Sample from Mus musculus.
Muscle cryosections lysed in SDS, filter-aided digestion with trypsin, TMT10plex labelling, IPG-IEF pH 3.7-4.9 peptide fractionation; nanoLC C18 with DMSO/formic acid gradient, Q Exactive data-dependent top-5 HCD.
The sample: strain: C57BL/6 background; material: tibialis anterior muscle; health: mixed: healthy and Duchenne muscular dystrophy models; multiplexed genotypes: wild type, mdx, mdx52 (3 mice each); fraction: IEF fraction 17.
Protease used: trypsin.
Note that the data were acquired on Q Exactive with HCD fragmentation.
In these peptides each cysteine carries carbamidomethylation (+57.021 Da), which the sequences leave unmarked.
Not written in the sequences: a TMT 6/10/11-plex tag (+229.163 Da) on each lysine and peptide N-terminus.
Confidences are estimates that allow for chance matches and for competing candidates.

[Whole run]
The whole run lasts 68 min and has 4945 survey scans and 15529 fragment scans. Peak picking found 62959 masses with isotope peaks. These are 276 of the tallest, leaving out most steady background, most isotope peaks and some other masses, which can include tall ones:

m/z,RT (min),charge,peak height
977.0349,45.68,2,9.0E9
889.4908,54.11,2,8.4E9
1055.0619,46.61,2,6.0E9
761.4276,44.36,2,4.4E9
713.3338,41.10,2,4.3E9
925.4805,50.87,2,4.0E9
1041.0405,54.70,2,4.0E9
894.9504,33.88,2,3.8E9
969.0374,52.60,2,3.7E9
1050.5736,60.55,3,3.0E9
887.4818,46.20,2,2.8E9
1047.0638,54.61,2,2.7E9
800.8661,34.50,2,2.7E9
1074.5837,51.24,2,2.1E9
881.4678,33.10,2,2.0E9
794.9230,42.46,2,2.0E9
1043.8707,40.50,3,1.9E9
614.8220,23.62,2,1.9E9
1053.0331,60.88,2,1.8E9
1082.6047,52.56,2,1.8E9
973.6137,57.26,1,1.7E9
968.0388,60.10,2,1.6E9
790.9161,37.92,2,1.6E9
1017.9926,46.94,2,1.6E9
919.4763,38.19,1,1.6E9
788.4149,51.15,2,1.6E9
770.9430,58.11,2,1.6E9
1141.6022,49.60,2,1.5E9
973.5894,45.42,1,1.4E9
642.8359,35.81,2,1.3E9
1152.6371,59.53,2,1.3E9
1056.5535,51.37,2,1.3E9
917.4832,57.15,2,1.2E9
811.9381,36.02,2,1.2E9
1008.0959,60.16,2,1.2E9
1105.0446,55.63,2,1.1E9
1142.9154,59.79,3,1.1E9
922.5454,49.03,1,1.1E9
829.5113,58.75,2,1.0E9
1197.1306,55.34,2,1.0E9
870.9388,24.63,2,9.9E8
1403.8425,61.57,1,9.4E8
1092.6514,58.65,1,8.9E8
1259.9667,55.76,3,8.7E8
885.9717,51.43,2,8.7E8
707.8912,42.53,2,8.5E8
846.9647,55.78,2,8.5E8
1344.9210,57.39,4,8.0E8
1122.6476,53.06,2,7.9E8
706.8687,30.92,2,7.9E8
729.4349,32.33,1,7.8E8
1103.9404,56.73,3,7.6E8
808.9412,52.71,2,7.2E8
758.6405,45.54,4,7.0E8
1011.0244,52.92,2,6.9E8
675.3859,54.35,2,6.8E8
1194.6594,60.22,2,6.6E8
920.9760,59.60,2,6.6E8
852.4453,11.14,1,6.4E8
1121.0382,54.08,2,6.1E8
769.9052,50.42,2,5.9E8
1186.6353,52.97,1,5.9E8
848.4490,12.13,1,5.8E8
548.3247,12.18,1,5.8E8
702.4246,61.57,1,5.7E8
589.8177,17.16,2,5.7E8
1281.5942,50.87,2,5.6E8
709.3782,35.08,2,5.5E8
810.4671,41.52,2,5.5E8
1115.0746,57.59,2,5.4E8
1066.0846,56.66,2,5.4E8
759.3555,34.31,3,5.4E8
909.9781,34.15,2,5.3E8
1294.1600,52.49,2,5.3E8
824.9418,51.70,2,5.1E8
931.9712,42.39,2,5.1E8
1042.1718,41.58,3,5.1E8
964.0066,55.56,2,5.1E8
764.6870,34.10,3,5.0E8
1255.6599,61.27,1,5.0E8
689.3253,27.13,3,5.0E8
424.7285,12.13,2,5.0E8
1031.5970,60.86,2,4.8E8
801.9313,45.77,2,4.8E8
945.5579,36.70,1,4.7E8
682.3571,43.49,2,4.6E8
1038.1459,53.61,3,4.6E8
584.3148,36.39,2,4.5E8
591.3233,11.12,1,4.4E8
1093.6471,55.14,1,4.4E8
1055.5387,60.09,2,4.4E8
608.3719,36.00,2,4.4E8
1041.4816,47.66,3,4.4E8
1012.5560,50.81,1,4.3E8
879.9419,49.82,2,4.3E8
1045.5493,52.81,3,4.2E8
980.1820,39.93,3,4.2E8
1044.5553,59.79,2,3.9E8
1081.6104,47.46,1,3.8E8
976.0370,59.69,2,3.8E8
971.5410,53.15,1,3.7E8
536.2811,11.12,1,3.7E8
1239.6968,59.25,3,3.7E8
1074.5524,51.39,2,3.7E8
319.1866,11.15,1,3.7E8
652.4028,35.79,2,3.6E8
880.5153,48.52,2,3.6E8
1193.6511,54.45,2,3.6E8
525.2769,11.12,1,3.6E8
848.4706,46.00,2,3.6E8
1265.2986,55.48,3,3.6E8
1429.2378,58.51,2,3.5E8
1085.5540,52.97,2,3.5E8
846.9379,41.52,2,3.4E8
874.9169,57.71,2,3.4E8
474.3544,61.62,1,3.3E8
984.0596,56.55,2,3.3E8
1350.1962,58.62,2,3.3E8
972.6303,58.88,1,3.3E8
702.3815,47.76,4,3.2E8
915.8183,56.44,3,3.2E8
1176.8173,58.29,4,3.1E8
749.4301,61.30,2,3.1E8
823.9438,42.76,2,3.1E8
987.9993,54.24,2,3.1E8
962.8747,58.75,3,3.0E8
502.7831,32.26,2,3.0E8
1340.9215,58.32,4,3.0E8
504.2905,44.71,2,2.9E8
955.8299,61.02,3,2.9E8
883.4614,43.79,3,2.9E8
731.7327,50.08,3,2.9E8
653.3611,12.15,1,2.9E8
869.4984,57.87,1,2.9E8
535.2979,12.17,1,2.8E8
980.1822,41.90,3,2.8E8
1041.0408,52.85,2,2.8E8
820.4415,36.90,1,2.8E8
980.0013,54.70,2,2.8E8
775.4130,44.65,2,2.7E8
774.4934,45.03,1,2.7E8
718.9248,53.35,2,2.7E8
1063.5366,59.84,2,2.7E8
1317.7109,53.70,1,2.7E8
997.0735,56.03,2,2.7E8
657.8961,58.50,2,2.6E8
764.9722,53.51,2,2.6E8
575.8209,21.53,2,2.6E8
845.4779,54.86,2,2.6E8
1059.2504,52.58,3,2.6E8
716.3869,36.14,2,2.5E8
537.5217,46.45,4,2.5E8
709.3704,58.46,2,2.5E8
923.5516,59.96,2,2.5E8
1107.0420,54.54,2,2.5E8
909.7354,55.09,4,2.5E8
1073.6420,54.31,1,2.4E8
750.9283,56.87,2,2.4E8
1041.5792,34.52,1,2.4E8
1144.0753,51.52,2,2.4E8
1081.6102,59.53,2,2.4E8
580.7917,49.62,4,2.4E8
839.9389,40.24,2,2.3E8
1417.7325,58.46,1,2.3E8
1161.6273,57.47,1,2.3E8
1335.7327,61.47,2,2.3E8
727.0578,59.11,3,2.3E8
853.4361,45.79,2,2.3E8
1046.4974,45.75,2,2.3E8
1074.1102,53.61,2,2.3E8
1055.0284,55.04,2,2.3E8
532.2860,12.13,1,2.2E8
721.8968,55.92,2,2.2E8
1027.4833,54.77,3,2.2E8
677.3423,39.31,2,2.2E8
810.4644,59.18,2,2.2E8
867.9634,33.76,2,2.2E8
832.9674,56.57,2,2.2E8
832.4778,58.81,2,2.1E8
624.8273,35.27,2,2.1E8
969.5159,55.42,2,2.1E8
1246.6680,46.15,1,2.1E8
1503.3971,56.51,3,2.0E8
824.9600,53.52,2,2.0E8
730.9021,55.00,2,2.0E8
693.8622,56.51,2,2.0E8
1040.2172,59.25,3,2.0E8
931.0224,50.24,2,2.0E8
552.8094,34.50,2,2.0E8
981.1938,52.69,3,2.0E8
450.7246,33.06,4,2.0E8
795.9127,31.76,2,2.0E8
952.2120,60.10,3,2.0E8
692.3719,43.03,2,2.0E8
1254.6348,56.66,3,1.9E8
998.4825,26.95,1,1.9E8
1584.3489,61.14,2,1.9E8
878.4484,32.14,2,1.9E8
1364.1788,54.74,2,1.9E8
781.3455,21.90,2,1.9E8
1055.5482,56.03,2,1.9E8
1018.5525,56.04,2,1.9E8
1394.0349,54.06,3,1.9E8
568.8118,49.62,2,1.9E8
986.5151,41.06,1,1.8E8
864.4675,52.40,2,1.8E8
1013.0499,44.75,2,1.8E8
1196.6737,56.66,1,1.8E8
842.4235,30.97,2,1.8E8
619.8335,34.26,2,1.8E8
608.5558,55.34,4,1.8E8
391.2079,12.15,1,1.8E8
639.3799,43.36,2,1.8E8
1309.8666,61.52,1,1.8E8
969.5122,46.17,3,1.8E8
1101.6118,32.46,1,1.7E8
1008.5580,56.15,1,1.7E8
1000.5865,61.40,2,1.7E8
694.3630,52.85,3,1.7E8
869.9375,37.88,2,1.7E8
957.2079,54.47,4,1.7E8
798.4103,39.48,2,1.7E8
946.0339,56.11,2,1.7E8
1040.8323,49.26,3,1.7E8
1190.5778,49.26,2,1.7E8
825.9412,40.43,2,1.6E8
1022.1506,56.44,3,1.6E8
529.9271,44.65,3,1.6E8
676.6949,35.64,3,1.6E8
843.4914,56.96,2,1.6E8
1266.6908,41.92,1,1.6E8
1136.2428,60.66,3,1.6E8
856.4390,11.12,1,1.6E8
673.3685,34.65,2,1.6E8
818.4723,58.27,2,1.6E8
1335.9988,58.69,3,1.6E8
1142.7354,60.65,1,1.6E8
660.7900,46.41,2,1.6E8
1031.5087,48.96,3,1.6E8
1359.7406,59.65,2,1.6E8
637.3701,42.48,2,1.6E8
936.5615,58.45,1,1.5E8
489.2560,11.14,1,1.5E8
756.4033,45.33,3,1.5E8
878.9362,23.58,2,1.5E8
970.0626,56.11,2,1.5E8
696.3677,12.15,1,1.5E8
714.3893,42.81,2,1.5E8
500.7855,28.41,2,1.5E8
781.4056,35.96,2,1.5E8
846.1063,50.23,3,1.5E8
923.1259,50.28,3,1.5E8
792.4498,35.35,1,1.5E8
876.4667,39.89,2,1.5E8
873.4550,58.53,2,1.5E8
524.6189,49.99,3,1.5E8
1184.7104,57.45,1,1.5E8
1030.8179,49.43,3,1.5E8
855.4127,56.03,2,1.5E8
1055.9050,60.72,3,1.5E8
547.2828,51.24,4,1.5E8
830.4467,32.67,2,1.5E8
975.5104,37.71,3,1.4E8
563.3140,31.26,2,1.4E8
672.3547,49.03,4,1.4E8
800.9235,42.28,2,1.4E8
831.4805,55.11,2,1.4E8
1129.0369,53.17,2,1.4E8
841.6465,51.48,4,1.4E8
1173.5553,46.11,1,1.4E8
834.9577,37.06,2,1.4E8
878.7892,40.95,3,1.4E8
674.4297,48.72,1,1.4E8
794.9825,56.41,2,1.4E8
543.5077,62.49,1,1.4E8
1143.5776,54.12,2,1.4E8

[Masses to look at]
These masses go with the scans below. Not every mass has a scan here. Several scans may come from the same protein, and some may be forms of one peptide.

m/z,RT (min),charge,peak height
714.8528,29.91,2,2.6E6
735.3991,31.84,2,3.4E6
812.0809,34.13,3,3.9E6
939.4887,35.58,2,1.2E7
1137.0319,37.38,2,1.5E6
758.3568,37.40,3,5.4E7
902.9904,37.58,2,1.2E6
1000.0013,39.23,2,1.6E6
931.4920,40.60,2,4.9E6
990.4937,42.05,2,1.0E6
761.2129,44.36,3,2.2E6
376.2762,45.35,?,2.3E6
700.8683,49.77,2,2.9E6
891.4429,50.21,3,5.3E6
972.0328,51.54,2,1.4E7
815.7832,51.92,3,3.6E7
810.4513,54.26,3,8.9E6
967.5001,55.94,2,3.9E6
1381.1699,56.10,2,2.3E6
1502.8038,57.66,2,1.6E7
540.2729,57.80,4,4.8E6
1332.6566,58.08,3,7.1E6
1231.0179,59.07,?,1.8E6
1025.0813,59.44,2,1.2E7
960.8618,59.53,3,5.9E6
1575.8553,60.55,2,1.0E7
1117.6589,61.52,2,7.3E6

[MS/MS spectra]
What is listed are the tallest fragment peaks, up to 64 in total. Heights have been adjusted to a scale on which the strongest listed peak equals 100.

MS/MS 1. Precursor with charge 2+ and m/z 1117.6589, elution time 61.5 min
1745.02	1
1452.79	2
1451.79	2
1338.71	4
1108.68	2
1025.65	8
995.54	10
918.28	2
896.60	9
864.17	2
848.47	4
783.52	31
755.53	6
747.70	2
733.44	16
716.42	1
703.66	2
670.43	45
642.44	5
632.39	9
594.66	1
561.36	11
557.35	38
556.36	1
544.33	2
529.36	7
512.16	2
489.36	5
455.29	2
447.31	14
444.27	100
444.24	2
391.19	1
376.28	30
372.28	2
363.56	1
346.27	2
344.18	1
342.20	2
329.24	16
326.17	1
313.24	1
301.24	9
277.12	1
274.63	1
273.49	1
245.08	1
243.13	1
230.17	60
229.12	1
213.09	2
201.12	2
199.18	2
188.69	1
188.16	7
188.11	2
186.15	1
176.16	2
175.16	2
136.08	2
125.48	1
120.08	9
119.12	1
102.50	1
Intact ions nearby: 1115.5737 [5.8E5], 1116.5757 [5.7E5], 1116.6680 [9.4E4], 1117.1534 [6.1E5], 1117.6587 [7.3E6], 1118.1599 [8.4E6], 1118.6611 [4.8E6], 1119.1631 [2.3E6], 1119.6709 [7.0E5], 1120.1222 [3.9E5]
Peak labels:
376.28 y1 +K
447.31 y2 +A
561.36 y3 +N
632.39 y4 +A
733.44 y5 +T
848.47 y6 +D
995.54 y7 +F
1338.71 y10 +ETI
1451.79 y11 +I
329.24 b1 +V
444.27 b2 +D
557.35 b3 +I
670.43 b4 +L
783.52 b5 +L
896.60 b6 +I
1025.65 b7 +E
544.33 y3-17
716.42 y5-17
1108.68 b8-18
301.24 a1
529.36 a3
642.44 a4
755.53 a5
201.12 internal-DI-28
229.12 internal-DI
243.13 internal-IE
326.17 internal-IET-18
342.20 internal-DIL
344.18 internal-IET
455.29 internal-DILL
120.08 immonium F
230.17 tag ion
1452.79 y11 iso1
Suggested sequence: VDILLIETIFDTANAK
Probability correct: 0.99
Protein: Methionine synthase (Mtr, A6H5Y3)

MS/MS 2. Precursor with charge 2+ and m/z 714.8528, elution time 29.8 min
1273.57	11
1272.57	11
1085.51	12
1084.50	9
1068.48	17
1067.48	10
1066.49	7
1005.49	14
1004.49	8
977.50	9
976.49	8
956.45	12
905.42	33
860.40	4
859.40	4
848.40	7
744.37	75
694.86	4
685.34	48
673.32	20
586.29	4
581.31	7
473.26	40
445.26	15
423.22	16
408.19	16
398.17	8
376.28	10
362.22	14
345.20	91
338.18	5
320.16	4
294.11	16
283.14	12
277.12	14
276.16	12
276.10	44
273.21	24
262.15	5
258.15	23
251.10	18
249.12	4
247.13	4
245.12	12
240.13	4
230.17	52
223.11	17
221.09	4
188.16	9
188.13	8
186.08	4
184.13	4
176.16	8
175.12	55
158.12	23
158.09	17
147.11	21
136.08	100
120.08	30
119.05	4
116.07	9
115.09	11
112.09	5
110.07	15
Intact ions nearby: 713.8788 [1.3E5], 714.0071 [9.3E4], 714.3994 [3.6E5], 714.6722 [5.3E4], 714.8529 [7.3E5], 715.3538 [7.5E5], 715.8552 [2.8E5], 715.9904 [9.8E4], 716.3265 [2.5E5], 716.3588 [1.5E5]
Peak labels:
175.12 y1 +R
262.15 y2 +S
581.31 y5 +GVY
744.37 y6 +Y
859.40 y7 +D
956.45 y8 +P
1084.50 y9 +Q
345.20 b1 +D
473.26 b2 +Q
685.34 b4 +PD
848.40 b5 +Y
905.42 b6 +G
1004.49 b7 +V
158.09 y1-17
245.12 y2-17
408.19 y3-17
1066.49 y9-18
1067.48 y9-17
445.26 a2
976.49 a7
221.09 internal-YG
223.11 internal-YS-28
251.10 internal-YS
320.16 internal-YGV
112.09 immonium R-17
136.08 immonium Y
230.17 tag ion
860.40 y7 iso1
977.50 a7 iso1
1085.51 y9 iso1
Suggested sequence: DQPDYGVYSR
Probability correct: 0.99
Protein: Dedicator of cytokinesis protein 2 (Dock2, Q8C3J5)

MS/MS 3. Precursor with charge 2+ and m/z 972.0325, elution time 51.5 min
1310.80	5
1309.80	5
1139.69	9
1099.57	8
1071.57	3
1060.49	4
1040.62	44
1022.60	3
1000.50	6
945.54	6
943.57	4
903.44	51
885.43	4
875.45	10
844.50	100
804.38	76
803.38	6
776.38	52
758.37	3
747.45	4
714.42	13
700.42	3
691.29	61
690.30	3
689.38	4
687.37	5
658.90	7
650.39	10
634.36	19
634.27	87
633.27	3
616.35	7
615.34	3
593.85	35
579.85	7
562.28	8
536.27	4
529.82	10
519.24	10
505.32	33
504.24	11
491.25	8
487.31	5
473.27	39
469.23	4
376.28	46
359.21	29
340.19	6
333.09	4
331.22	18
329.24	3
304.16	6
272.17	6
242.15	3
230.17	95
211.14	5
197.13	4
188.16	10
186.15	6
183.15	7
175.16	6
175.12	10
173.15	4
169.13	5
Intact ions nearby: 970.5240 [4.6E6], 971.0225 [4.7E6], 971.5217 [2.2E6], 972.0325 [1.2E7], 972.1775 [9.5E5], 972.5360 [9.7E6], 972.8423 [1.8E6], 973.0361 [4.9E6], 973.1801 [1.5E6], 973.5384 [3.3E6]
Peak labels:
376.28 y1 +K
505.32 y2 +E
634.36 y3 +E
747.45 y4 +L
844.50 y5 +P
943.57 y6 +V
1040.62 y7 +P
1139.69 y8 +V
1309.80 y10 +GI
359.21 b1 +E
519.24 b2 +C
634.27 b3 +D
691.29 b4 +G
804.38 b5 +I
903.44 b6 +V
1000.50 b7 +P
1099.57 b8 +V
487.31 y2-18
616.35 y3-18
1022.60 y7-18
885.43 b6-18
331.22 a1
491.25 a2
776.38 a5
875.45 a6
1071.57 a8
169.13 internal-VP-28
183.15 internal-PL-28
197.13 internal-VP
211.14 internal-PL
333.09 internal-CDG
340.19 internal-PLE
469.23 internal-PLEE
230.17 tag ion
1310.80 y10 iso1
Suggested sequence: ECDGIVPVPLEEK
Probability correct: 0.99
Protein: Small ribosomal subunit protein bS6m (Mrps6, P58064)

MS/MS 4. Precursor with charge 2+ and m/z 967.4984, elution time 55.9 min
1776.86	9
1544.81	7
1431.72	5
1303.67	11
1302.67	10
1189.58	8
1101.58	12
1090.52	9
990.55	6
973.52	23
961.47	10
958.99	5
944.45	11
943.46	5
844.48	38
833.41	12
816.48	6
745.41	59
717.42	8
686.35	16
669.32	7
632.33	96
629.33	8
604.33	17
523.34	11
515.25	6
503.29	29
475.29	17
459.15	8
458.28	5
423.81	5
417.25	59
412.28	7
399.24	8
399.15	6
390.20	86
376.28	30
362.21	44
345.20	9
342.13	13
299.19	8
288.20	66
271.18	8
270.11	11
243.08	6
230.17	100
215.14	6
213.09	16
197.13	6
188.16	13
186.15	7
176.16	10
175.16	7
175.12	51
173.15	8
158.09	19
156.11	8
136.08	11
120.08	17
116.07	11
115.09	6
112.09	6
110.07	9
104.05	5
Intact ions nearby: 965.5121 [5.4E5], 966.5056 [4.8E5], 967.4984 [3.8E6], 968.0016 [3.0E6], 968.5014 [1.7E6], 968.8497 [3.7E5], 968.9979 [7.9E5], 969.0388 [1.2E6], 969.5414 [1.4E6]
Peak labels:
175.12 y1 +R
288.20 y2 +L
417.25 y3 +E
629.33 y5 +PD
686.35 y6 +G
833.41 y7 +F
961.47 y8 +Q
1090.52 y9 +E
1189.58 y10 +V
1302.67 y11 +L
1431.72 y12 +E
1544.81 y13 +L
390.20 b1 +C
503.29 b2 +L
632.33 b3 +E
745.41 b4 +L
844.48 b5 +V
973.52 b6 +E
1101.58 b7 +Q
158.09 y1-17
271.18 y2-17
399.24 y3-18
515.25 y4-17
669.32 y6-17
943.46 y8-18
944.45 y8-17
362.21 a1
475.29 a2
604.33 a3
717.42 a4
816.48 a5
958.99 p-17(2+)
213.09 internal-PD
270.11 internal-GPD
342.13 internal-PDE
399.15 internal-GPDE
112.09 immonium R-17
120.08 immonium F
230.17 tag ion
1303.67 y11 iso1
Suggested sequence: CLELVEQFGPDELR
Probability correct: 0.99
Protein: FAST kinase domain-containing protein 4 (Tbrg4, Q91YM4)

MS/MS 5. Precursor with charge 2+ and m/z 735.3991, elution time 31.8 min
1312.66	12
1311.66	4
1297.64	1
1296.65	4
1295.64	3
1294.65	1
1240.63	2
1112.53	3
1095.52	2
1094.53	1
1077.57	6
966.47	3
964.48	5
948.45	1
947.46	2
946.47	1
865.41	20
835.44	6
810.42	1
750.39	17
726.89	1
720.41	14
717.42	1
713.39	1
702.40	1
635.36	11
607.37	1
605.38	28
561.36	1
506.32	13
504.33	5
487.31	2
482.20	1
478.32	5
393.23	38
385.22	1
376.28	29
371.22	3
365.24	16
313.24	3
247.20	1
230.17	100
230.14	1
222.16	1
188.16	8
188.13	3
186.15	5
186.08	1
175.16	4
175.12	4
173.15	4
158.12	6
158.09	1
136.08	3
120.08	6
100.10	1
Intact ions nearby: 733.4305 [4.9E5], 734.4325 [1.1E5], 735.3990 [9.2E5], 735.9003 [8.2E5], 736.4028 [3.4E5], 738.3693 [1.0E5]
Peak labels:
376.28 y1 +K
504.33 y2 +Q
605.38 y3 +T
720.41 y4 +D
835.44 y5 +D
964.48 y6 +E
1077.57 y7 +I
393.23 b1 +Y
506.32 b2 +I
635.36 b3 +E
750.39 b4 +D
865.41 b5 +D
966.47 b6 +T
1094.53 b7 +Q
487.31 y2-17
702.40 y4-18
946.47 y6-18
948.45 b6-18
365.24 a1
478.32 a2
607.37 a3
726.89 p-17(2+)
136.08 immonium Y
230.17 tag ion
Suggested sequence: YIEDDTQK
Probability correct: 0.99
Protein: Guanine nucleotide exchange factor C9orf72 homolog (C9orf72, Q6DFW0)

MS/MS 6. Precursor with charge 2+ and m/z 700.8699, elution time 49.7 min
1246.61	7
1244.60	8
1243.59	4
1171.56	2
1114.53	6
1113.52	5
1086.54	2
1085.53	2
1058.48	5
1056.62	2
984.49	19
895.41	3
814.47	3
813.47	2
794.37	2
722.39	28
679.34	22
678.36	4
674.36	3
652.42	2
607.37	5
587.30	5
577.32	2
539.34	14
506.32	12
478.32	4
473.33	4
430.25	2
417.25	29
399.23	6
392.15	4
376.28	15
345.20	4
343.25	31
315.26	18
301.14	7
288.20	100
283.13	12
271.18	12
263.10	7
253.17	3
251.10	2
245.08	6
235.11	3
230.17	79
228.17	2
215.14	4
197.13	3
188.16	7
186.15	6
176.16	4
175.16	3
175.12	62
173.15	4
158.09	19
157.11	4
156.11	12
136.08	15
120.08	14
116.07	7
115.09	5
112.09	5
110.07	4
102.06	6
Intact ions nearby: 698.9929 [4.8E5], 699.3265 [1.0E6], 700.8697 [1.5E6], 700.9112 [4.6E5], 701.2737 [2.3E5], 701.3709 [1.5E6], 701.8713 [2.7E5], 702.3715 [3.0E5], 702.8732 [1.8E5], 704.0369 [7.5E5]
Peak labels:
175.12 y1 +R
288.20 y2 +I
417.25 y3 +E
679.34 y5 +FD
794.37 y6 +D
895.41 y7 +T
1058.48 y8 +Y
343.25 b1 +L
506.32 b2 +Y
607.37 b3 +T
722.39 b4 +D
984.49 b6 +FD
1113.52 b7 +E
157.11 y1-18
158.09 y1-17
271.18 y2-17
399.23 y3-18
315.26 a1
478.32 a2
1085.53 a7
235.11 internal-DF-28
245.08 internal-DE
263.10 internal-DF
392.15 internal-FDE
102.06 immonium E
112.09 immonium R-17
120.08 immonium F
136.08 immonium Y
230.17 tag ion
1086.54 a7 iso1
1114.53 b7 iso1
Suggested sequence: LYTDFDEIR
Probability correct: 0.99
Protein: Dynamin-1-like protein (Dnm1l, Q8K1M6)

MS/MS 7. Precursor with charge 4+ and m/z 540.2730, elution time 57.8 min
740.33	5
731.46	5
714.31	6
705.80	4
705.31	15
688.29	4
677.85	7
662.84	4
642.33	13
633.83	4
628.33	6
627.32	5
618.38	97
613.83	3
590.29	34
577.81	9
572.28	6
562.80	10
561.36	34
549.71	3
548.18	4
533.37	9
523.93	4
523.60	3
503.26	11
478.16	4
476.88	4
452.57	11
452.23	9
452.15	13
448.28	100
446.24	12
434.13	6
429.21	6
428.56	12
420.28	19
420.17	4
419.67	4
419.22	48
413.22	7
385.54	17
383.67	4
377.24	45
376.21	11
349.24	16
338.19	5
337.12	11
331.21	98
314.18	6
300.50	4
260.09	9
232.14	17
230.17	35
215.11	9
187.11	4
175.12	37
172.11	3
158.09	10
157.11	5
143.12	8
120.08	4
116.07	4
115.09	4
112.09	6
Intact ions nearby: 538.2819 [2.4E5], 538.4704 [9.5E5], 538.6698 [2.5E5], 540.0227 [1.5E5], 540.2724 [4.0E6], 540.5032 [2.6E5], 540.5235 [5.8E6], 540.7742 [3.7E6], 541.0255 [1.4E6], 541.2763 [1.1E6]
Peak labels:
175.12 y1 +R
232.14 y2 +G
331.21 y3 +V
446.24 y4 +D
503.26 y5 +G
590.29 y6 +S
705.31 y7 +D
714.31 y14(2+)
377.24 b1 +F
448.28 b2 +A
561.36 b3 +L
618.38 b4 +G
731.46 b5 +I
157.11 y1-18
158.09 y1-17
215.11 y2-17
314.18 y3-17
429.21 y4-17
572.28 y6-18
688.29 y7-17
349.24 a1
420.28 a2
533.37 a3
260.09 internal-DSG
452.15 internal-NE[Cation:Ca]AV
112.09 immonium R-17
120.08 immonium F
230.17 tag ion
Suggested sequence: FALGISAINEAVDSGDVGR and a calcium ion in place of two protons (+37.947 Da), position not fixed by the fragments
Probability correct: 0.90
Protein: Ras GTPase-activating-like protein IQGAP1 (Iqgap1, Q9JKF1)

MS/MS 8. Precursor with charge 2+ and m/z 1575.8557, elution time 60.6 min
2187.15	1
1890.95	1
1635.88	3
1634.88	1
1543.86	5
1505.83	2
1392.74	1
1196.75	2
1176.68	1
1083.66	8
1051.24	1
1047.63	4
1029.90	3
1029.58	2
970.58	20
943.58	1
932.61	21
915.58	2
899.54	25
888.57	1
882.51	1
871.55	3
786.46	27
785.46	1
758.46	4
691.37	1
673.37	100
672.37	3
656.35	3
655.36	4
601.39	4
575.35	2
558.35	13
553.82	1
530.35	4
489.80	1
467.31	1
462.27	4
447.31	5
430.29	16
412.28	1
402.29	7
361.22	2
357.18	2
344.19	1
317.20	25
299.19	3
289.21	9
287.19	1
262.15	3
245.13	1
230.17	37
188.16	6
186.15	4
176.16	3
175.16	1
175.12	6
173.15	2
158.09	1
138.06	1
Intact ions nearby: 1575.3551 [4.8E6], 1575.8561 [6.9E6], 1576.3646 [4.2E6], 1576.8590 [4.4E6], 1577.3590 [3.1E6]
Peak labels:
175.12 y1 +R
262.15 y2 +S
361.22 y3 +V
462.27 y4 +T
575.35 y5 +L
932.61 y6 +K
1047.63 y7 +D
1176.68 y8 +E
1505.83 y11 +LSE
1634.88 y12 +E
317.20 b1 +S
430.29 b2 +L
558.35 b3 +Q
673.37 b4 +D
786.46 b5 +I
899.54 b6 +I
970.58 b7 +A
1083.66 b8 +I
1196.75 b9 +L
158.09 y1-17
245.13 y2-17
344.19 y3-17
915.58 y6-17
412.28 b2-18
655.36 b4-18
656.35 b4-17
882.51 b6-17
289.21 a1
402.29 a2
530.35 a3
758.46 a5
871.55 a6
357.18 internal-LQD
230.17 tag ion
1635.88 y12 iso1
Suggested sequence: SLQDIIAILGM[Oxidation]DELSEEDKLTVSR picked at isotope +1
Probability correct: 0.99
Protein: ATP synthase F(1) complex catalytic subunit beta, mitochondrial (Atp5f1b, P56480)

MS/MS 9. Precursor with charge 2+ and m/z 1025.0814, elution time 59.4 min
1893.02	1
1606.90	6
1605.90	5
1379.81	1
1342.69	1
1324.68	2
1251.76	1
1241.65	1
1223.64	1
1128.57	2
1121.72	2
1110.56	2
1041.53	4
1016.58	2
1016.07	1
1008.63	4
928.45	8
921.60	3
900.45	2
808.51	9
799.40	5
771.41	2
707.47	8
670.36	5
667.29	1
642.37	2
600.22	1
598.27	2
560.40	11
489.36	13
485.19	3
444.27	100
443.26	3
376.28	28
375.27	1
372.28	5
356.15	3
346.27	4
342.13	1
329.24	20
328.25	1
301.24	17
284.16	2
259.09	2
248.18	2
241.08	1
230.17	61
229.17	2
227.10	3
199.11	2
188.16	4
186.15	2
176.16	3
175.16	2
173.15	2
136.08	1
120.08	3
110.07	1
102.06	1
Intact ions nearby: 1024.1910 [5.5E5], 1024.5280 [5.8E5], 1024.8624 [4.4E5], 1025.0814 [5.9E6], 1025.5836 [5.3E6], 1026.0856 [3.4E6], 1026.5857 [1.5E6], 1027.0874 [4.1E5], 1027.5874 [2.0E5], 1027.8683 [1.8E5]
Peak labels:
376.28 y1 +K
489.36 y2 +L
560.40 y3 +A
707.47 y4 +F
808.51 y5 +T
921.60 y6 +L
1008.63 y7 +S
1121.72 y8 +L
1379.81 y10 +EE
1605.90 y12 +PE
329.24 b1 +V
444.27 b2 +D
670.36 b4 +PE
799.40 b5 +E
928.45 b6 +E
1041.53 b7 +L
1128.57 b8 +S
1241.65 b9 +L
1342.69 b10 +T
1110.56 b8-18
1223.64 b9-18
1324.68 b10-18
301.24 a1
642.37 a4
771.41 a5
900.45 a6
1016.07 p-18(2+)
199.11 internal-PE-28
227.10 internal-PE
241.08 internal-EE-18
259.09 internal-EE
342.13 internal-DPE
356.15 internal-PEE
485.19 internal-PEEE
598.27 internal-PEEEL
102.06 immonium E
120.08 immonium F
230.17 tag ion
1016.58 p-18(2+) iso1
1606.90 y12 iso1
Suggested sequence: VDPEEELSLTFALK
Probability correct: 0.99
Protein: Tripeptidyl-peptidase 1 (Tpp1, O89023)

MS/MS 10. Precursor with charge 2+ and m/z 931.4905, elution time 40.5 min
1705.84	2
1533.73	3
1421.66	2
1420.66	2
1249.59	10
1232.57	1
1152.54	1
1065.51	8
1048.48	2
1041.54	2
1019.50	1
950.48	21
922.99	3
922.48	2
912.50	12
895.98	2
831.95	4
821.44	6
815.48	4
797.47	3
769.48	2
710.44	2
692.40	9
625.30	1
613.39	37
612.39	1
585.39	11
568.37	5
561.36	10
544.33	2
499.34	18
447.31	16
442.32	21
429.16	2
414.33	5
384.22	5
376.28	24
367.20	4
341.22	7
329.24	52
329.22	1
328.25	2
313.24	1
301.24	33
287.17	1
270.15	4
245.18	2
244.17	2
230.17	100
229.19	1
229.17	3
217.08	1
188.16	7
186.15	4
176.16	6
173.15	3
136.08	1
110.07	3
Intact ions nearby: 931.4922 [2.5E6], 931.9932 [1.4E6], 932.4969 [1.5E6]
Peak labels:
376.28 y1 +K
447.31 y2 +A
561.36 y3 +N
692.40 y4 +M
821.44 y5 +E
950.48 y6 +E
1065.51 y7 +N[Deamidated]
1152.54 y8 +S
1249.59 y9 +P
625.30 y9(2+)
1420.66 y11 +GN
1533.73 y12 +L
329.24 b1 +V
442.32 b2 +L
499.34 b3 +G
613.39 b4 +N
710.44 b5 +P
797.47 b6 +S
912.50 b7 +N[Deamidated]
1041.54 b8 +E
544.33 y3-17
1048.48 y7-17
1232.57 y9-17
301.24 a1
414.33 a2
585.39 a4
769.48 a6
922.48 p-18(2+)
922.99 p-17(2+)
429.16 internal-PSN[Deamidated]E
230.17 tag ion
1421.66 y11 iso1
Suggested sequence: VLGNPSN[Deamidated]EEMNAK
Probability correct: 0.99
Protein: Myosin light chain 1/3, skeletal muscle isoform (Myl1, P05977)

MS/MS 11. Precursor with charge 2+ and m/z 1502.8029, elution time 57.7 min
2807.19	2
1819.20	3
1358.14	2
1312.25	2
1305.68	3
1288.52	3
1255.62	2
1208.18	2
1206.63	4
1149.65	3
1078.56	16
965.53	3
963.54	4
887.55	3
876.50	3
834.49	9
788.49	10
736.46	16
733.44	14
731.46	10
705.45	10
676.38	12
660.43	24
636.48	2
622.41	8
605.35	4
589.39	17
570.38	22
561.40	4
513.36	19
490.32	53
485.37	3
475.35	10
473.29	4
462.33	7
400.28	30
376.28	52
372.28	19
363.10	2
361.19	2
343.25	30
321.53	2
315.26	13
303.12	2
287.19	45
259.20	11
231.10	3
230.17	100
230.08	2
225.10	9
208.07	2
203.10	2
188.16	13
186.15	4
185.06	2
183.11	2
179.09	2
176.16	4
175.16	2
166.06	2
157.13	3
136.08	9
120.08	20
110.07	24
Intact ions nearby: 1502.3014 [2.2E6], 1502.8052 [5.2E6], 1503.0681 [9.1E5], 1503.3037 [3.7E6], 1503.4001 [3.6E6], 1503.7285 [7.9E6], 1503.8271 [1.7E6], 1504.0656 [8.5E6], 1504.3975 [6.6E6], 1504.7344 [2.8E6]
Peak labels:
376.28 y1 +K
605.35 y3 +DN
676.38 y4 +A
876.50 y6 +SI
343.25 b1 +I
490.32 b2 +F
589.39 b3 +V
660.43 b4 +A
731.46 b5 +A
788.49 b6 +G
887.55 b7 +V
473.29 y2-17
315.26 a1
462.33 a2
561.40 a3
120.08 immonium F
136.08 immonium Y
230.17 tag ion
Suggested sequence: IFVAAGVTDTGLTSSSEVYSIADNK picked at isotope +1
Probability correct: 0.90
Protein: Kelch-like protein 40 (Klhl40, Q9D783)

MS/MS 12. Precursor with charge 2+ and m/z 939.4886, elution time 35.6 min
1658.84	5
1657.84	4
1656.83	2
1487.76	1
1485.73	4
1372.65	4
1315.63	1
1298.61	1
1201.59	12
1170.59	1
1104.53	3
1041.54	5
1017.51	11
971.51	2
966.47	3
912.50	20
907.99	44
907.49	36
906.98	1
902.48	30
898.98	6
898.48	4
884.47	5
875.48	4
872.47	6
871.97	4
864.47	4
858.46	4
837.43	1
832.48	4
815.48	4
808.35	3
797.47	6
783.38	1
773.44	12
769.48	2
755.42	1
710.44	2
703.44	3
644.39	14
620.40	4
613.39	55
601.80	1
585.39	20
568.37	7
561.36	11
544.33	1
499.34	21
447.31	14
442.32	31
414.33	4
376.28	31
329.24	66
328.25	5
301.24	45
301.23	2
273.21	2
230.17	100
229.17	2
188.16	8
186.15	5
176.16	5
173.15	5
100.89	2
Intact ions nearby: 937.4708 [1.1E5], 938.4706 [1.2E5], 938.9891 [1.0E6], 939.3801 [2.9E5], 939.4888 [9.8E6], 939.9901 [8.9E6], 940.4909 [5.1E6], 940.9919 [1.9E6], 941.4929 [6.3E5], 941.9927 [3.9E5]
Relative to scan 10, the neutral mass is about 16.00 Da heavier. Recurring here: scan 10's b4, b5, b6, b7, b8, y1, y2 and y3. Shifted by that mass: scan 10's y5 to 837.43, y6 to 966.47.
Peak labels:
376.28 y1 +K
447.31 y2 +A
561.36 y3 +N
837.43 y5 +EM[Oxidation]
966.47 y6 +E
329.24 b1 +V
442.32 b2 +L
499.34 b3 +G
613.39 b4 +N
710.44 b5 +P
797.47 b6 +S
912.50 b7 +N[Deamidated]
1041.54 b8 +E
1170.59 b9 +E
544.33 y3-17
644.39 y4-64
773.44 y5-64
902.48 y6-64
1017.51 y7-64
1104.53 y8-64
1201.59 y9-64
1315.63 y10-64
1372.65 y11-64
301.24 a1
414.33 a2
585.39 a4
769.48 a6
907.49 p-64(2+)
230.17 tag ion
907.99 p-64(2+) iso1
Suggested sequence: VLGNPSN[Deamidated]EEM[Oxidation]NAK
Probability correct: 0.99
Protein: Myosin light chain 1/3, skeletal muscle isoform (Myl1, P05977)

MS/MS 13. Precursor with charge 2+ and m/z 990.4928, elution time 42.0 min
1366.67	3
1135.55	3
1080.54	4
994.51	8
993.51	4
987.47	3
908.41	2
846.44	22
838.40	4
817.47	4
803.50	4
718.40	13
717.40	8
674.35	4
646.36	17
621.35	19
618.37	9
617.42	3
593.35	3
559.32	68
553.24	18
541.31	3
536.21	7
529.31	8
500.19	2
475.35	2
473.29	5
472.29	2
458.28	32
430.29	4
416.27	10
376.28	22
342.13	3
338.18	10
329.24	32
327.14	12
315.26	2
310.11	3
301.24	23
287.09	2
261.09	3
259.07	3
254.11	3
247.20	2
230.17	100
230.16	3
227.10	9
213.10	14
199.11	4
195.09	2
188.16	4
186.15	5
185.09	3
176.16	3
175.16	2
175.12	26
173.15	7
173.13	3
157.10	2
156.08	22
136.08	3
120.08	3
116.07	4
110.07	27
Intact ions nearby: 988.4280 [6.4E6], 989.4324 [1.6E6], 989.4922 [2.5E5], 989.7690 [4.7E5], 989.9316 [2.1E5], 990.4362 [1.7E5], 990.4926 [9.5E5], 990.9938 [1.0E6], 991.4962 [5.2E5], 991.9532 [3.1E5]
Peak labels:
175.12 y1 +R
472.29 y4 +PSI
559.32 y5 +S
674.35 y6 +D
987.47 y9 +SPE
329.24 b1 +V
416.27 b2 +S
646.36 b4 +TE
717.40 b5 +A
846.44 b6 +E
993.51 b7 +F
1080.54 b8 +S
541.31 y5-18
301.24 a1
618.37 a4
342.13 internal-PED
120.08 immonium F
230.17 tag ion
Suggested sequence: VSTEAEFSPEDSPSIR
Probability correct: 0.99
Protein: Phosphoinositide 3-kinase adapter protein 1 (Pik3ap1, Q9EQ32)

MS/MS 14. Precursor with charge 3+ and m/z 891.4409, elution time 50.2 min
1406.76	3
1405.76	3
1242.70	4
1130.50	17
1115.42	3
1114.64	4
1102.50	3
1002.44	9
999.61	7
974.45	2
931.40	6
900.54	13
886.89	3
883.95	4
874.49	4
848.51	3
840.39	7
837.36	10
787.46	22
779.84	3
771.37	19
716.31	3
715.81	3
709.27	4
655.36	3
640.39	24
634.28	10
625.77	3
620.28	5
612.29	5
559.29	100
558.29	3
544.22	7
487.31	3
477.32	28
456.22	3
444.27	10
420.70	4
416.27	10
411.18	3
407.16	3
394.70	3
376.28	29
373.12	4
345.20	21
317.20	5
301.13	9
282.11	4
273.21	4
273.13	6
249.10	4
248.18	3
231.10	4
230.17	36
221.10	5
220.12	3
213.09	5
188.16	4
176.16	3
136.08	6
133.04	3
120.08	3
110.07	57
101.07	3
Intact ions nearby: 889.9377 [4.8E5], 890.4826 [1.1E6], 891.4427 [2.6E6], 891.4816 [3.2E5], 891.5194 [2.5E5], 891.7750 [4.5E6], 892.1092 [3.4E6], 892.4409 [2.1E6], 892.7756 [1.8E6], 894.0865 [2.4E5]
Peak labels:
376.28 y1 +K
477.32 y2 +T
640.39 y3 +Y
787.46 y4 +F
900.54 y5 +L
999.61 y6 +V
1114.64 y7 +D
1242.70 y8 +Q
1405.76 y9 +Y
345.20 b1 +D
444.27 b2 +V
559.29 b3 +D
771.37 b5 +PD
931.40 b6 +C
1002.44 b7 +A
1130.50 b8 +Q
634.28 b9(2+) +H
715.81 b10(2+) +Y
779.84 b11(2+) +Q
837.36 b12(2+) +D
886.89 b13(2+) +V
625.77 b9-17(2+)
317.20 a1
416.27 a2
974.45 a7
1102.50 a8
213.09 internal-DP
273.13 internal-HY-28
301.13 internal-HY
373.12 internal-PDC
407.16 internal-YQD
544.22 internal-HYQD
709.27 internal-PDCAQH
101.07 immonium Q
110.07 immonium H
120.08 immonium F
133.04 immonium C(cam)
136.08 immonium Y
230.17 tag ion
716.31 b10(2+) iso1
1406.76 y9 iso1
Suggested sequence: DVDPDCAQHYQDVLFYTK
Probability correct: 0.99
Protein: Ras GTPase-activating-like protein IQGAP2 (Iqgap2, Q3UQ44)

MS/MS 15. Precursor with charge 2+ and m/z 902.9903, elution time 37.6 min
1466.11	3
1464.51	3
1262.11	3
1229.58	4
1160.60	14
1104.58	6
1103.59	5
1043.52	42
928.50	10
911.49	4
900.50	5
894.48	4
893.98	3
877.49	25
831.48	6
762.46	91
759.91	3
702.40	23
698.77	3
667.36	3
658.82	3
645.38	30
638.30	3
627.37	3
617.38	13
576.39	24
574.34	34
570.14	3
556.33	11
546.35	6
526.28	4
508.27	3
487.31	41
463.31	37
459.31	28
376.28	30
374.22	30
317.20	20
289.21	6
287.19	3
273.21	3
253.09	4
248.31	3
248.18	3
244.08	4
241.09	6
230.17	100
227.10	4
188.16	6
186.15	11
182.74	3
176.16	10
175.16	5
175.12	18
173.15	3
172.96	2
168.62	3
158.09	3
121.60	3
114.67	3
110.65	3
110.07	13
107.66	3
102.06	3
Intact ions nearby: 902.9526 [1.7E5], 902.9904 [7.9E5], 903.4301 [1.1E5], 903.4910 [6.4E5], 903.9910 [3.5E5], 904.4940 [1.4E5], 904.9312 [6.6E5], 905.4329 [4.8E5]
Peak labels:
376.28 y1 +K
463.31 y2 +S
576.39 y3 +L
762.46 y5 +GE
877.49 y6 +N[Deamidated]
1103.59 y8 +PE
1160.60 y9 +G
317.20 b1 +S
374.22 b2 +G
487.31 b3 +L
574.34 b4 +S
645.38 b5 +A
702.40 b6 +G
928.50 b8 +PE
1043.52 b9 +N[Deamidated]
1229.58 b11 +GE
556.33 b4-18
627.37 b5-18
289.21 a1
459.31 a3
546.35 a4
617.38 a5
900.50 a8
893.98 p-18(2+)
894.48 p-17(2+)
227.10 internal-PE
102.06 immonium E
230.17 tag ion
1104.58 y8 iso1
Suggested sequence: SGLSAGPEN[Deamidated]GELSK
Probability correct: 0.99
Protein: Signal recognition particle receptor subunit alpha (Srpra, Q9DBG7)

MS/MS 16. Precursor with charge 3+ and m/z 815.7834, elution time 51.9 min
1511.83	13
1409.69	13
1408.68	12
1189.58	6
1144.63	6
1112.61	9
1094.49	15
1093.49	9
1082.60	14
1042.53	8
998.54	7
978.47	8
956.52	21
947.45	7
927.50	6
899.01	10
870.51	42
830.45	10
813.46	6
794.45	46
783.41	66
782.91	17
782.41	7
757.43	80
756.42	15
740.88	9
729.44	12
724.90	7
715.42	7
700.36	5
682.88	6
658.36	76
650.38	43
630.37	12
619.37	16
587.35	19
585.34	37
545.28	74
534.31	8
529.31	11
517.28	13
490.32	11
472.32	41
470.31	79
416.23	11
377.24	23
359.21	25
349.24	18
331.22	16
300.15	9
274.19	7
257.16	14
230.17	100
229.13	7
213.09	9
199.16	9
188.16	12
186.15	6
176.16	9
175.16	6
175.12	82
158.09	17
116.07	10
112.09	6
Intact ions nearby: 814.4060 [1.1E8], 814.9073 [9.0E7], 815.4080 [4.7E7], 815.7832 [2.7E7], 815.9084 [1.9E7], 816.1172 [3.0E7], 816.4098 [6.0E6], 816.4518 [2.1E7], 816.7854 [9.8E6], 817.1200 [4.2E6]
Peak labels:
175.12 y1 +R
274.19 y2 +V
534.31 y4 +M[Oxidation]I
359.21 b1 +E
416.23 b2 +G
545.28 b3 +E
658.36 b4 +L
757.43 b5 +V
870.51 b6 +L
1082.60 b8 +PD
899.01 b12(2+)
956.52 b13(2+) +D
158.09 y1-17
257.16 y2-17
470.31 y4-64
585.34 y5-64
700.36 y6-64
1511.83 y11-64
331.22 a1
517.28 a3
630.37 a4
729.44 a5
794.45 p-64(3+)
300.15 internal-GEL
715.42 internal-DLEK
927.50 internal-PDLEKD
112.09 immonium R-17
230.17 tag ion
Suggested sequence: EGELVLPDLEKDDM[Oxidation]IVR
Probability correct: 0.99
Protein: LIM domain only 7 (Lmo7, A0AAQ4VMW3)

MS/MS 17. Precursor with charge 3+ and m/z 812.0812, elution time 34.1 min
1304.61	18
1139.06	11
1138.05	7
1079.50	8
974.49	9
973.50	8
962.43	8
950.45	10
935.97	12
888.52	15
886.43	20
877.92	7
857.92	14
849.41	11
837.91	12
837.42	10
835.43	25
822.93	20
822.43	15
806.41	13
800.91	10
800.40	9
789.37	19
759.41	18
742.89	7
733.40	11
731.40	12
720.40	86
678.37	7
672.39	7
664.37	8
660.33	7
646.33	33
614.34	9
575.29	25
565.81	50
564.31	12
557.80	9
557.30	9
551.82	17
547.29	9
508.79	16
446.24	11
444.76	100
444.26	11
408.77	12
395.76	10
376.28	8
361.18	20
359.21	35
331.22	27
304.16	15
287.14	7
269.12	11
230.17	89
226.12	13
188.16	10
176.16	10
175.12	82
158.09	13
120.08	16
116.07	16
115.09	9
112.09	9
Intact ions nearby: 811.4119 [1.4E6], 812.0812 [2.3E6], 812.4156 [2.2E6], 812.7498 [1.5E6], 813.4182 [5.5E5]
Peak labels:
175.12 y1 +R
304.16 y2 +E
564.31 y4 +FI
720.40 y6 +GV
835.43 y7 +D
950.45 y8 +D
1079.50 y9 +E
1304.61 y11 +PQ
359.21 b1 +E
888.52 b4 +GKD
444.76 b4(2+)
508.79 b5(2+) +Q
565.81 b6(2+) +N
614.34 b7(2+) +P
678.37 b8(2+) +Q
742.89 b9(2+) +E
800.40 b10(2+) +D
857.92 b11(2+) +D
886.43 b12(2+) +G
935.97 b13(2+) +V
158.09 y1-17
287.14 y2-17
547.29 y4-17
557.30 b6-17(2+)
849.41 b11-17(2+)
877.92 b12-17(2+)
331.22 a1
806.41 p-17(3+)
226.12 internal-PQ
112.09 immonium R-17
120.08 immonium F
230.17 tag ion
557.80 b6-17(2+) iso1
800.91 b10(2+) iso1
Suggested sequence: EGKDQNPQEDDGVFIER
Probability correct: 0.99
Protein: E3 ubiquitin-protein ligase TRIM56 (Trim56, Q80VI1)

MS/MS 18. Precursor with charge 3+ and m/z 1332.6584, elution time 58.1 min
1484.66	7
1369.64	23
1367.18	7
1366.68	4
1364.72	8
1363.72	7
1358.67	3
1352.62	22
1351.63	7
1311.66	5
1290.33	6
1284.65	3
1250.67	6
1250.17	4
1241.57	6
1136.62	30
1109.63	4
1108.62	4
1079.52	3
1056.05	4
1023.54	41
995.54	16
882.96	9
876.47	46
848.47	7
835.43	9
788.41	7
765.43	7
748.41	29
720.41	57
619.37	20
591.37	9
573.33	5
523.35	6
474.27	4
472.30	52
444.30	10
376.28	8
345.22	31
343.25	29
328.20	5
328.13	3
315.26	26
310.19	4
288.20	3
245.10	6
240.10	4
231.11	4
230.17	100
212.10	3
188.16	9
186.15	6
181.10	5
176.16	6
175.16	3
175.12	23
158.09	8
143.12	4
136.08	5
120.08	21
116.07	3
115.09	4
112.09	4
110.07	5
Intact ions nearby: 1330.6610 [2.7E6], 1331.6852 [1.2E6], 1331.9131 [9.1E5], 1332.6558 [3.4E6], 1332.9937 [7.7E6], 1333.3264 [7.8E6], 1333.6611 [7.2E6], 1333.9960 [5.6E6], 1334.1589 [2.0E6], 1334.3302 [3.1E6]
Peak labels:
175.12 y1 +R
288.20 y2 +L
345.22 y3 +G
474.27 y4 +E
573.33 y5 +V
720.41 y6 +F
835.43 y7 +D
1241.57 y11
1369.64 y12 +Q
1484.66 y13 +D
343.25 b1 +I
472.30 b2 +E
619.37 b3 +F
748.41 b4 +E
876.47 b5 +Q
1023.54 b6 +F
1136.62 b7 +L
158.09 y1-17
328.20 y3-17
1351.63 y12-18
1352.62 y12-17
315.26 a1
444.30 a2
591.37 a3
848.47 a5
995.54 a6
245.10 internal-PM[Oxidation]
112.09 immonium R-17
120.08 immonium F
136.08 immonium Y
230.17 tag ion
Suggested sequence: IEFEQFLPM[Oxidation]M[Oxidation]QAISNNKDQGGYEDFVEGLR
Probability correct: 0.99
Protein: Myosin light chain 1/3, skeletal muscle isoform (Myl1, P05977)

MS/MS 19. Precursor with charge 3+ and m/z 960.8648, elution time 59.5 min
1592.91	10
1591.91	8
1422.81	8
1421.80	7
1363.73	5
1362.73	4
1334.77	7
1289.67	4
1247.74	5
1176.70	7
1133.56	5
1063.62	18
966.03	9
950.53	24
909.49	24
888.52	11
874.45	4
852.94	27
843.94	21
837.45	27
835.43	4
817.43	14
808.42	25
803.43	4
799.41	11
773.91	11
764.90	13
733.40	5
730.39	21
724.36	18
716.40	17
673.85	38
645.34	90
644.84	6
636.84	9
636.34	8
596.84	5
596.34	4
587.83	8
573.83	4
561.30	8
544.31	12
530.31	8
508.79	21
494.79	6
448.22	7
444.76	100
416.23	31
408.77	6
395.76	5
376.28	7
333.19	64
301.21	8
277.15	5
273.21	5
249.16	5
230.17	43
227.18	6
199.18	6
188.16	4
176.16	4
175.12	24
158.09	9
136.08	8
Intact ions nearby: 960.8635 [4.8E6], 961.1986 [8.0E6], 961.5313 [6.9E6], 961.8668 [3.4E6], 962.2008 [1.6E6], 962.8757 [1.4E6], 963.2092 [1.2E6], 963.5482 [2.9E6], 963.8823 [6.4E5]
Peak labels:
175.12 y1 +R
333.19 y3 +SA
448.22 y4 +D
561.30 y5 +L
724.36 y6 +Y
837.45 y7 +L
950.53 y8 +I
1063.62 y9 +L
1176.70 y10 +L
1247.74 y11 +A
1334.77 y12 +S
1421.80 y13 +S
1591.91 y15 +GL
301.21 b1 +A
416.23 b2 +D
888.52 b4 +KD
444.76 b4(2+)
508.79 b5(2+) +Q
544.31 b6(2+) +A
587.83 b7(2+) +S
1289.67 b8 +D
645.34 b8(2+)
673.85 b9(2+) +G
730.39 b10(2+) +L
773.91 b11(2+) +S
817.43 b12(2+) +S
852.94 b13(2+) +A
909.49 b14(2+) +L
966.03 b15(2+) +L
158.09 y1-17
636.34 b8-18(2+)
764.90 b11-18(2+)
808.42 b12-18(2+)
843.94 b13-18(2+)
273.21 a1
199.18 internal-LL-28
227.18 internal-LL
249.16 internal-LY-28
277.15 internal-LY
136.08 immonium Y
230.17 tag ion
636.84 b8-18(2+) iso1
1422.81 y13 iso1
1592.91 y15 iso1
Suggested sequence: ADKDQASDGLSSALLILYLDSAR
Probability correct: 0.99
Protein: Extended synaptotagmin-2 (Esyt2, Q3TZZ7)

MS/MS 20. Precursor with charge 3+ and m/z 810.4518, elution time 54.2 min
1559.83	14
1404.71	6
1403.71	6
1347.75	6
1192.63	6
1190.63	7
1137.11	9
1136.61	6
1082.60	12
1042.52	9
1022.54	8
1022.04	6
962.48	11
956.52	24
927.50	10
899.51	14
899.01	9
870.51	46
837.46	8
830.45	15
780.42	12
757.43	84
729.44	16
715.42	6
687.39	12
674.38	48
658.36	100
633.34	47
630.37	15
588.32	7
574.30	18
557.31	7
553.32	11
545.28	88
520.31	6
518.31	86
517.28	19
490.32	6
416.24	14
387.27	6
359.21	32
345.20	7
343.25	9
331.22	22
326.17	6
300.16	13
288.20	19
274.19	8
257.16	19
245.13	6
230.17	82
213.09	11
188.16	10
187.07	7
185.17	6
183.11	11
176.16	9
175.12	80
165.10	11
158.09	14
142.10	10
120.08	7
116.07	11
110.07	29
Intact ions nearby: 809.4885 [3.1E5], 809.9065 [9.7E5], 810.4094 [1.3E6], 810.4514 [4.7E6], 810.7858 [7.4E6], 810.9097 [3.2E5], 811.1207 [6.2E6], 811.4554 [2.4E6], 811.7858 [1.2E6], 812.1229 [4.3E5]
Compared with scan 16, the neutral mass is about 15.99 Da lighter. The peaks in common include that scan's b4, b5, b6, b8, b12(2+), b13(2+), y1 and y2. Moved by the same mass: that scan's y4 to 518.31.
Peak labels:
175.12 y1 +R
274.19 y2 +V
387.27 y3 +I
518.31 y4 +M
633.34 y5 +D
553.32 y7(2+) +KD
1347.75 y9 +LE
674.38 y9(2+)
1559.83 y11 +PD
780.42 y11(2+)
359.21 b1 +E
416.24 b2 +G
545.28 b3 +E
658.36 b4 +L
757.43 b5 +V
870.51 b6 +L
1082.60 b8 +PD
899.01 b12(2+)
956.52 b13(2+) +D
1022.04 b14(2+) +M
158.09 y1-17
257.16 y2-17
331.22 a1
517.28 a3
630.37 a4
729.44 a5
187.07 internal-GE
213.09 internal-PD
245.13 internal-MI
300.16 internal-GEL
326.17 internal-LPD
588.32 internal-KDD
715.42 internal-DLEK
927.50 internal-PDLEKD
230.17 tag ion
899.51 b12(2+) iso1
1022.54 b14(2+) iso1
Suggested sequence: EGELVLPDLEKDDMIVR
Probability correct: 0.99
Protein: LIM domain only 7 (Lmo7, A0AAQ4VMW3)

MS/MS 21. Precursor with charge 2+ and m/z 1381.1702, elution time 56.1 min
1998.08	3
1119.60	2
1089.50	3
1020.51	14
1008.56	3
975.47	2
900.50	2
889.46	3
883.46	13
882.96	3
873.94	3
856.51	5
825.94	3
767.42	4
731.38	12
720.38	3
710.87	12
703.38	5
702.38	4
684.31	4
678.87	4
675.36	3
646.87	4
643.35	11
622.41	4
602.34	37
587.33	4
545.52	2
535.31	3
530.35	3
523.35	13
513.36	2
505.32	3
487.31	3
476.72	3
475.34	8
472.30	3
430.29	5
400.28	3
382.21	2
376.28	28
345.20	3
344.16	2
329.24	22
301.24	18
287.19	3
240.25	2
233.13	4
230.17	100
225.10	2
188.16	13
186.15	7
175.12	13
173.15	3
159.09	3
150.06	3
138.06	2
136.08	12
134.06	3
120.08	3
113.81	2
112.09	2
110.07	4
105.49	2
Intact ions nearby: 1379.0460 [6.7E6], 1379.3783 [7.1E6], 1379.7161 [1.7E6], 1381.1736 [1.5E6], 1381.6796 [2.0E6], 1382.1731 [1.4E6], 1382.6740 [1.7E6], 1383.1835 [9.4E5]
Peak labels: nothing assigned
Suggested sequence: no reliable match

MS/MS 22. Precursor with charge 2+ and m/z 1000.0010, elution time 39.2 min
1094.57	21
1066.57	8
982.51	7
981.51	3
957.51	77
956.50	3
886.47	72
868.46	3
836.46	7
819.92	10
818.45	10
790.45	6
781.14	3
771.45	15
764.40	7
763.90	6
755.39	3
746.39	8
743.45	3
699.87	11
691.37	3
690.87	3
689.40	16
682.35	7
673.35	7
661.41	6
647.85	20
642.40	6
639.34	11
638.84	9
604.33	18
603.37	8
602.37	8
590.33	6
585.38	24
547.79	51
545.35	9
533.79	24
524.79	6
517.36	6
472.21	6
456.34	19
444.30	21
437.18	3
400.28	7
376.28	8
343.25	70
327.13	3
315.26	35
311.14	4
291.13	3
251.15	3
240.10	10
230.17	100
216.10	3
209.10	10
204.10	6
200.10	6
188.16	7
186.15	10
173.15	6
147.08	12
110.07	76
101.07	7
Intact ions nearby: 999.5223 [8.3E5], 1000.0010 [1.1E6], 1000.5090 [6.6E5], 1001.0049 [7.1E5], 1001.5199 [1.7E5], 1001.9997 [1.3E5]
Peak labels:
147.08 y1 +Q
204.10 y2 +G
291.13 y3 +S
343.25 b1 +L
456.34 b2 +L
585.38 b3 +E
642.40 b4 +G
771.45 b5 +E
886.47 b6 +D
957.51 b7 +A
1094.57 b8 +H
547.79 b8(2+)
604.33 b9(2+) +L
647.85 b10(2+) +S
691.37 b11(2+) +S
755.39 b12(2+) +Q
472.21 y5-18
868.46 b6-18
638.84 b10-18(2+)
682.35 b11-18(2+)
746.39 b12-18(2+)
315.26 a1
743.45 a5
1066.57 a8
200.10 internal-QA
209.10 internal-AH
216.10 internal-SQ
251.15 internal-HL
101.07 immonium Q
110.07 immonium H
230.17 tag ion
639.34 b10-18(2+) iso1
Suggested sequence: LLEGEDAHLSSQQASGQ
Probability correct: 0.99
Protein: Keratin, type I cytoskeletal 16 (KRT16, P08779, Homo sapiens) (or a close relative), a common contaminant

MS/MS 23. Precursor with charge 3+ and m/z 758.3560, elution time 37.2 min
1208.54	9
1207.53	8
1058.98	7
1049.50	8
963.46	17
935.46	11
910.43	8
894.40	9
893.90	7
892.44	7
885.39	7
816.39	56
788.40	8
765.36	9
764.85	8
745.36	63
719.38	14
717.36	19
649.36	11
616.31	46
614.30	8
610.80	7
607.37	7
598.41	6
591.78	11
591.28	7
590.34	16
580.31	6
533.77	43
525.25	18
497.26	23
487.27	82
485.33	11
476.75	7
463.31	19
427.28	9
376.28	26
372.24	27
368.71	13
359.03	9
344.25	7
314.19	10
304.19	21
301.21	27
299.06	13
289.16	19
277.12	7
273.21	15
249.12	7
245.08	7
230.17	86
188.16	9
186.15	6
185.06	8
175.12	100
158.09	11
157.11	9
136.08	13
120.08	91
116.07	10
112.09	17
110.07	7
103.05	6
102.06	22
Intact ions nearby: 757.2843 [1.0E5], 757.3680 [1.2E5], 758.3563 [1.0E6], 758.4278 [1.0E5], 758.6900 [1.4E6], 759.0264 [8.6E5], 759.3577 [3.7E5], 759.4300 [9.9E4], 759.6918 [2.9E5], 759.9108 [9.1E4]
Peak labels:
175.12 y1 +R
607.37 y4 +YIR
304.19 y4(2+)
368.71 y5(2+) +E
476.75 y7(2+) +SE
533.77 y8(2+) +N
591.28 y9(2+) +D
764.85 y12(2+) +AFE
893.90 y14(2+) +EE
301.21 b1 +A
372.24 b2 +A
487.27 b3 +D
616.31 b4 +E
745.36 b5 +E
816.39 b6 +A
963.46 b7 +F
1207.53 b9 +ED
157.11 y1-18
158.09 y1-17
314.19 y2-17
427.28 y3-17
590.34 y4-17
719.38 y5-17
935.46 y7-17
1049.50 y8-17
525.25 y8-17(2+)
885.39 y14-17(2+)
273.21 a1
344.25 a2
717.36 a5
788.40 a6
245.08 internal-DE
249.12 internal-FE-28
277.12 internal-FE
102.06 immonium E
112.09 immonium R-17
120.08 immonium F
136.08 immonium Y
230.17 tag ion
765.36 y12(2+) iso1
894.40 y14(2+) iso1
1208.54 b9 iso1
Suggested sequence: AADEEAFEDNSEEYIRR
Probability correct: 0.99
Protein: Exportin-2 (Cse1l, Q9ERK4)

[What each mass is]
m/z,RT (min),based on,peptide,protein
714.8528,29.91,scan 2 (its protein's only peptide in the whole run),DQPDYGVYSR,Dock2 (rests on one peptide)
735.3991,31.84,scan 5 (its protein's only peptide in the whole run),YIEDDTQK,C9orf72 (rests on one peptide)
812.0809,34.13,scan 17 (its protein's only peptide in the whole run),EGKDQNPQEDDGVFIER,Trim56 (rests on one peptide)
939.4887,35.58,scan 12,VLGNPSN[Deamidated]EEM[Oxidation]NAK,Myl1
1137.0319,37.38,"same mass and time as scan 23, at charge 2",AADEEAFEDNSEEYIRR,Cse1l
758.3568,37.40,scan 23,AADEEAFEDNSEEYIRR,Cse1l
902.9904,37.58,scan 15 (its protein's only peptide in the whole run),SGLSAGPEN[Deamidated]GELSK,Srpra (rests on one peptide)
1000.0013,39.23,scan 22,LLEGEDAHLSSQQASGQ,"KRT16 of Homo sapiens (or a close relative), a contaminant"
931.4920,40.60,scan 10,VLGNPSN[Deamidated]EEMNAK,Myl1
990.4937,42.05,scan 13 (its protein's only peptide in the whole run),VSTEAEFSPEDSPSIR,Pik3ap1 (rests on one peptide)
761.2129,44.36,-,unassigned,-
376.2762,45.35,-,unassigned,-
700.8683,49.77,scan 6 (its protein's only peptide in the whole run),LYTDFDEIR,Dnm1l (rests on one peptide)
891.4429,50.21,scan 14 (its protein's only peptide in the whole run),DVDPDCAQHYQDVLFYTK,Iqgap2 (rests on one peptide)
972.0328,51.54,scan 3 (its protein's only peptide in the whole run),ECDGIVPVPLEEK,Mrps6 (rests on one peptide)
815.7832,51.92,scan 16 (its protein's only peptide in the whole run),EGELVLPDLEKDDM[Oxidation]IVR,Lmo7 (rests on one peptide)
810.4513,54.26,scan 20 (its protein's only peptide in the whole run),EGELVLPDLEKDDMIVR,Lmo7 (rests on one peptide)
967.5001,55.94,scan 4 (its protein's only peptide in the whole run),CLELVEQFGPDELR,Tbrg4 (rests on one peptide)
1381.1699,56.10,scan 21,unassigned,-
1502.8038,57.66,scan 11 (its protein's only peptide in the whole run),IFVAAGVTDTGLTSSSEVYSIADNK picked at isotope +1,Klhl40 (rests on one peptide)
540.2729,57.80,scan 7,FALGISAINEAVDSGDVGR + a calcium ion in place of two protons (+37.947 Da) (site open),Iqgap1
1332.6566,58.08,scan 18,IEFEQFLPM[Oxidation]M[Oxidation]QAISNNKDQGGYEDFVEGLR,Myl1
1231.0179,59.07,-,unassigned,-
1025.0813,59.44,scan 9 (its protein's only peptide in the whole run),VDPEEELSLTFALK,Tpp1 (rests on one peptide)
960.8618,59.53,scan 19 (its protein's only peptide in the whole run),ADKDQASDGLSSALLILYLDSAR,Esyt2 (rests on one peptide)
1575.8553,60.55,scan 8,SLQDIIAILGM[Oxidation]DELSEEDKLTVSR picked at isotope +1,Atp5f1b
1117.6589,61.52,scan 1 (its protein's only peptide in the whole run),VDILLIETIFDTANAK,Mtr (rests on one peptide)

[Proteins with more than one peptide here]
- Scans 10, 12 and 18: 2 peptides of Myosin light chain 1/3, skeletal muscle isoform (Myl1, P05977). These scans cover residues 88-100 and 102-131 of its 188 residues.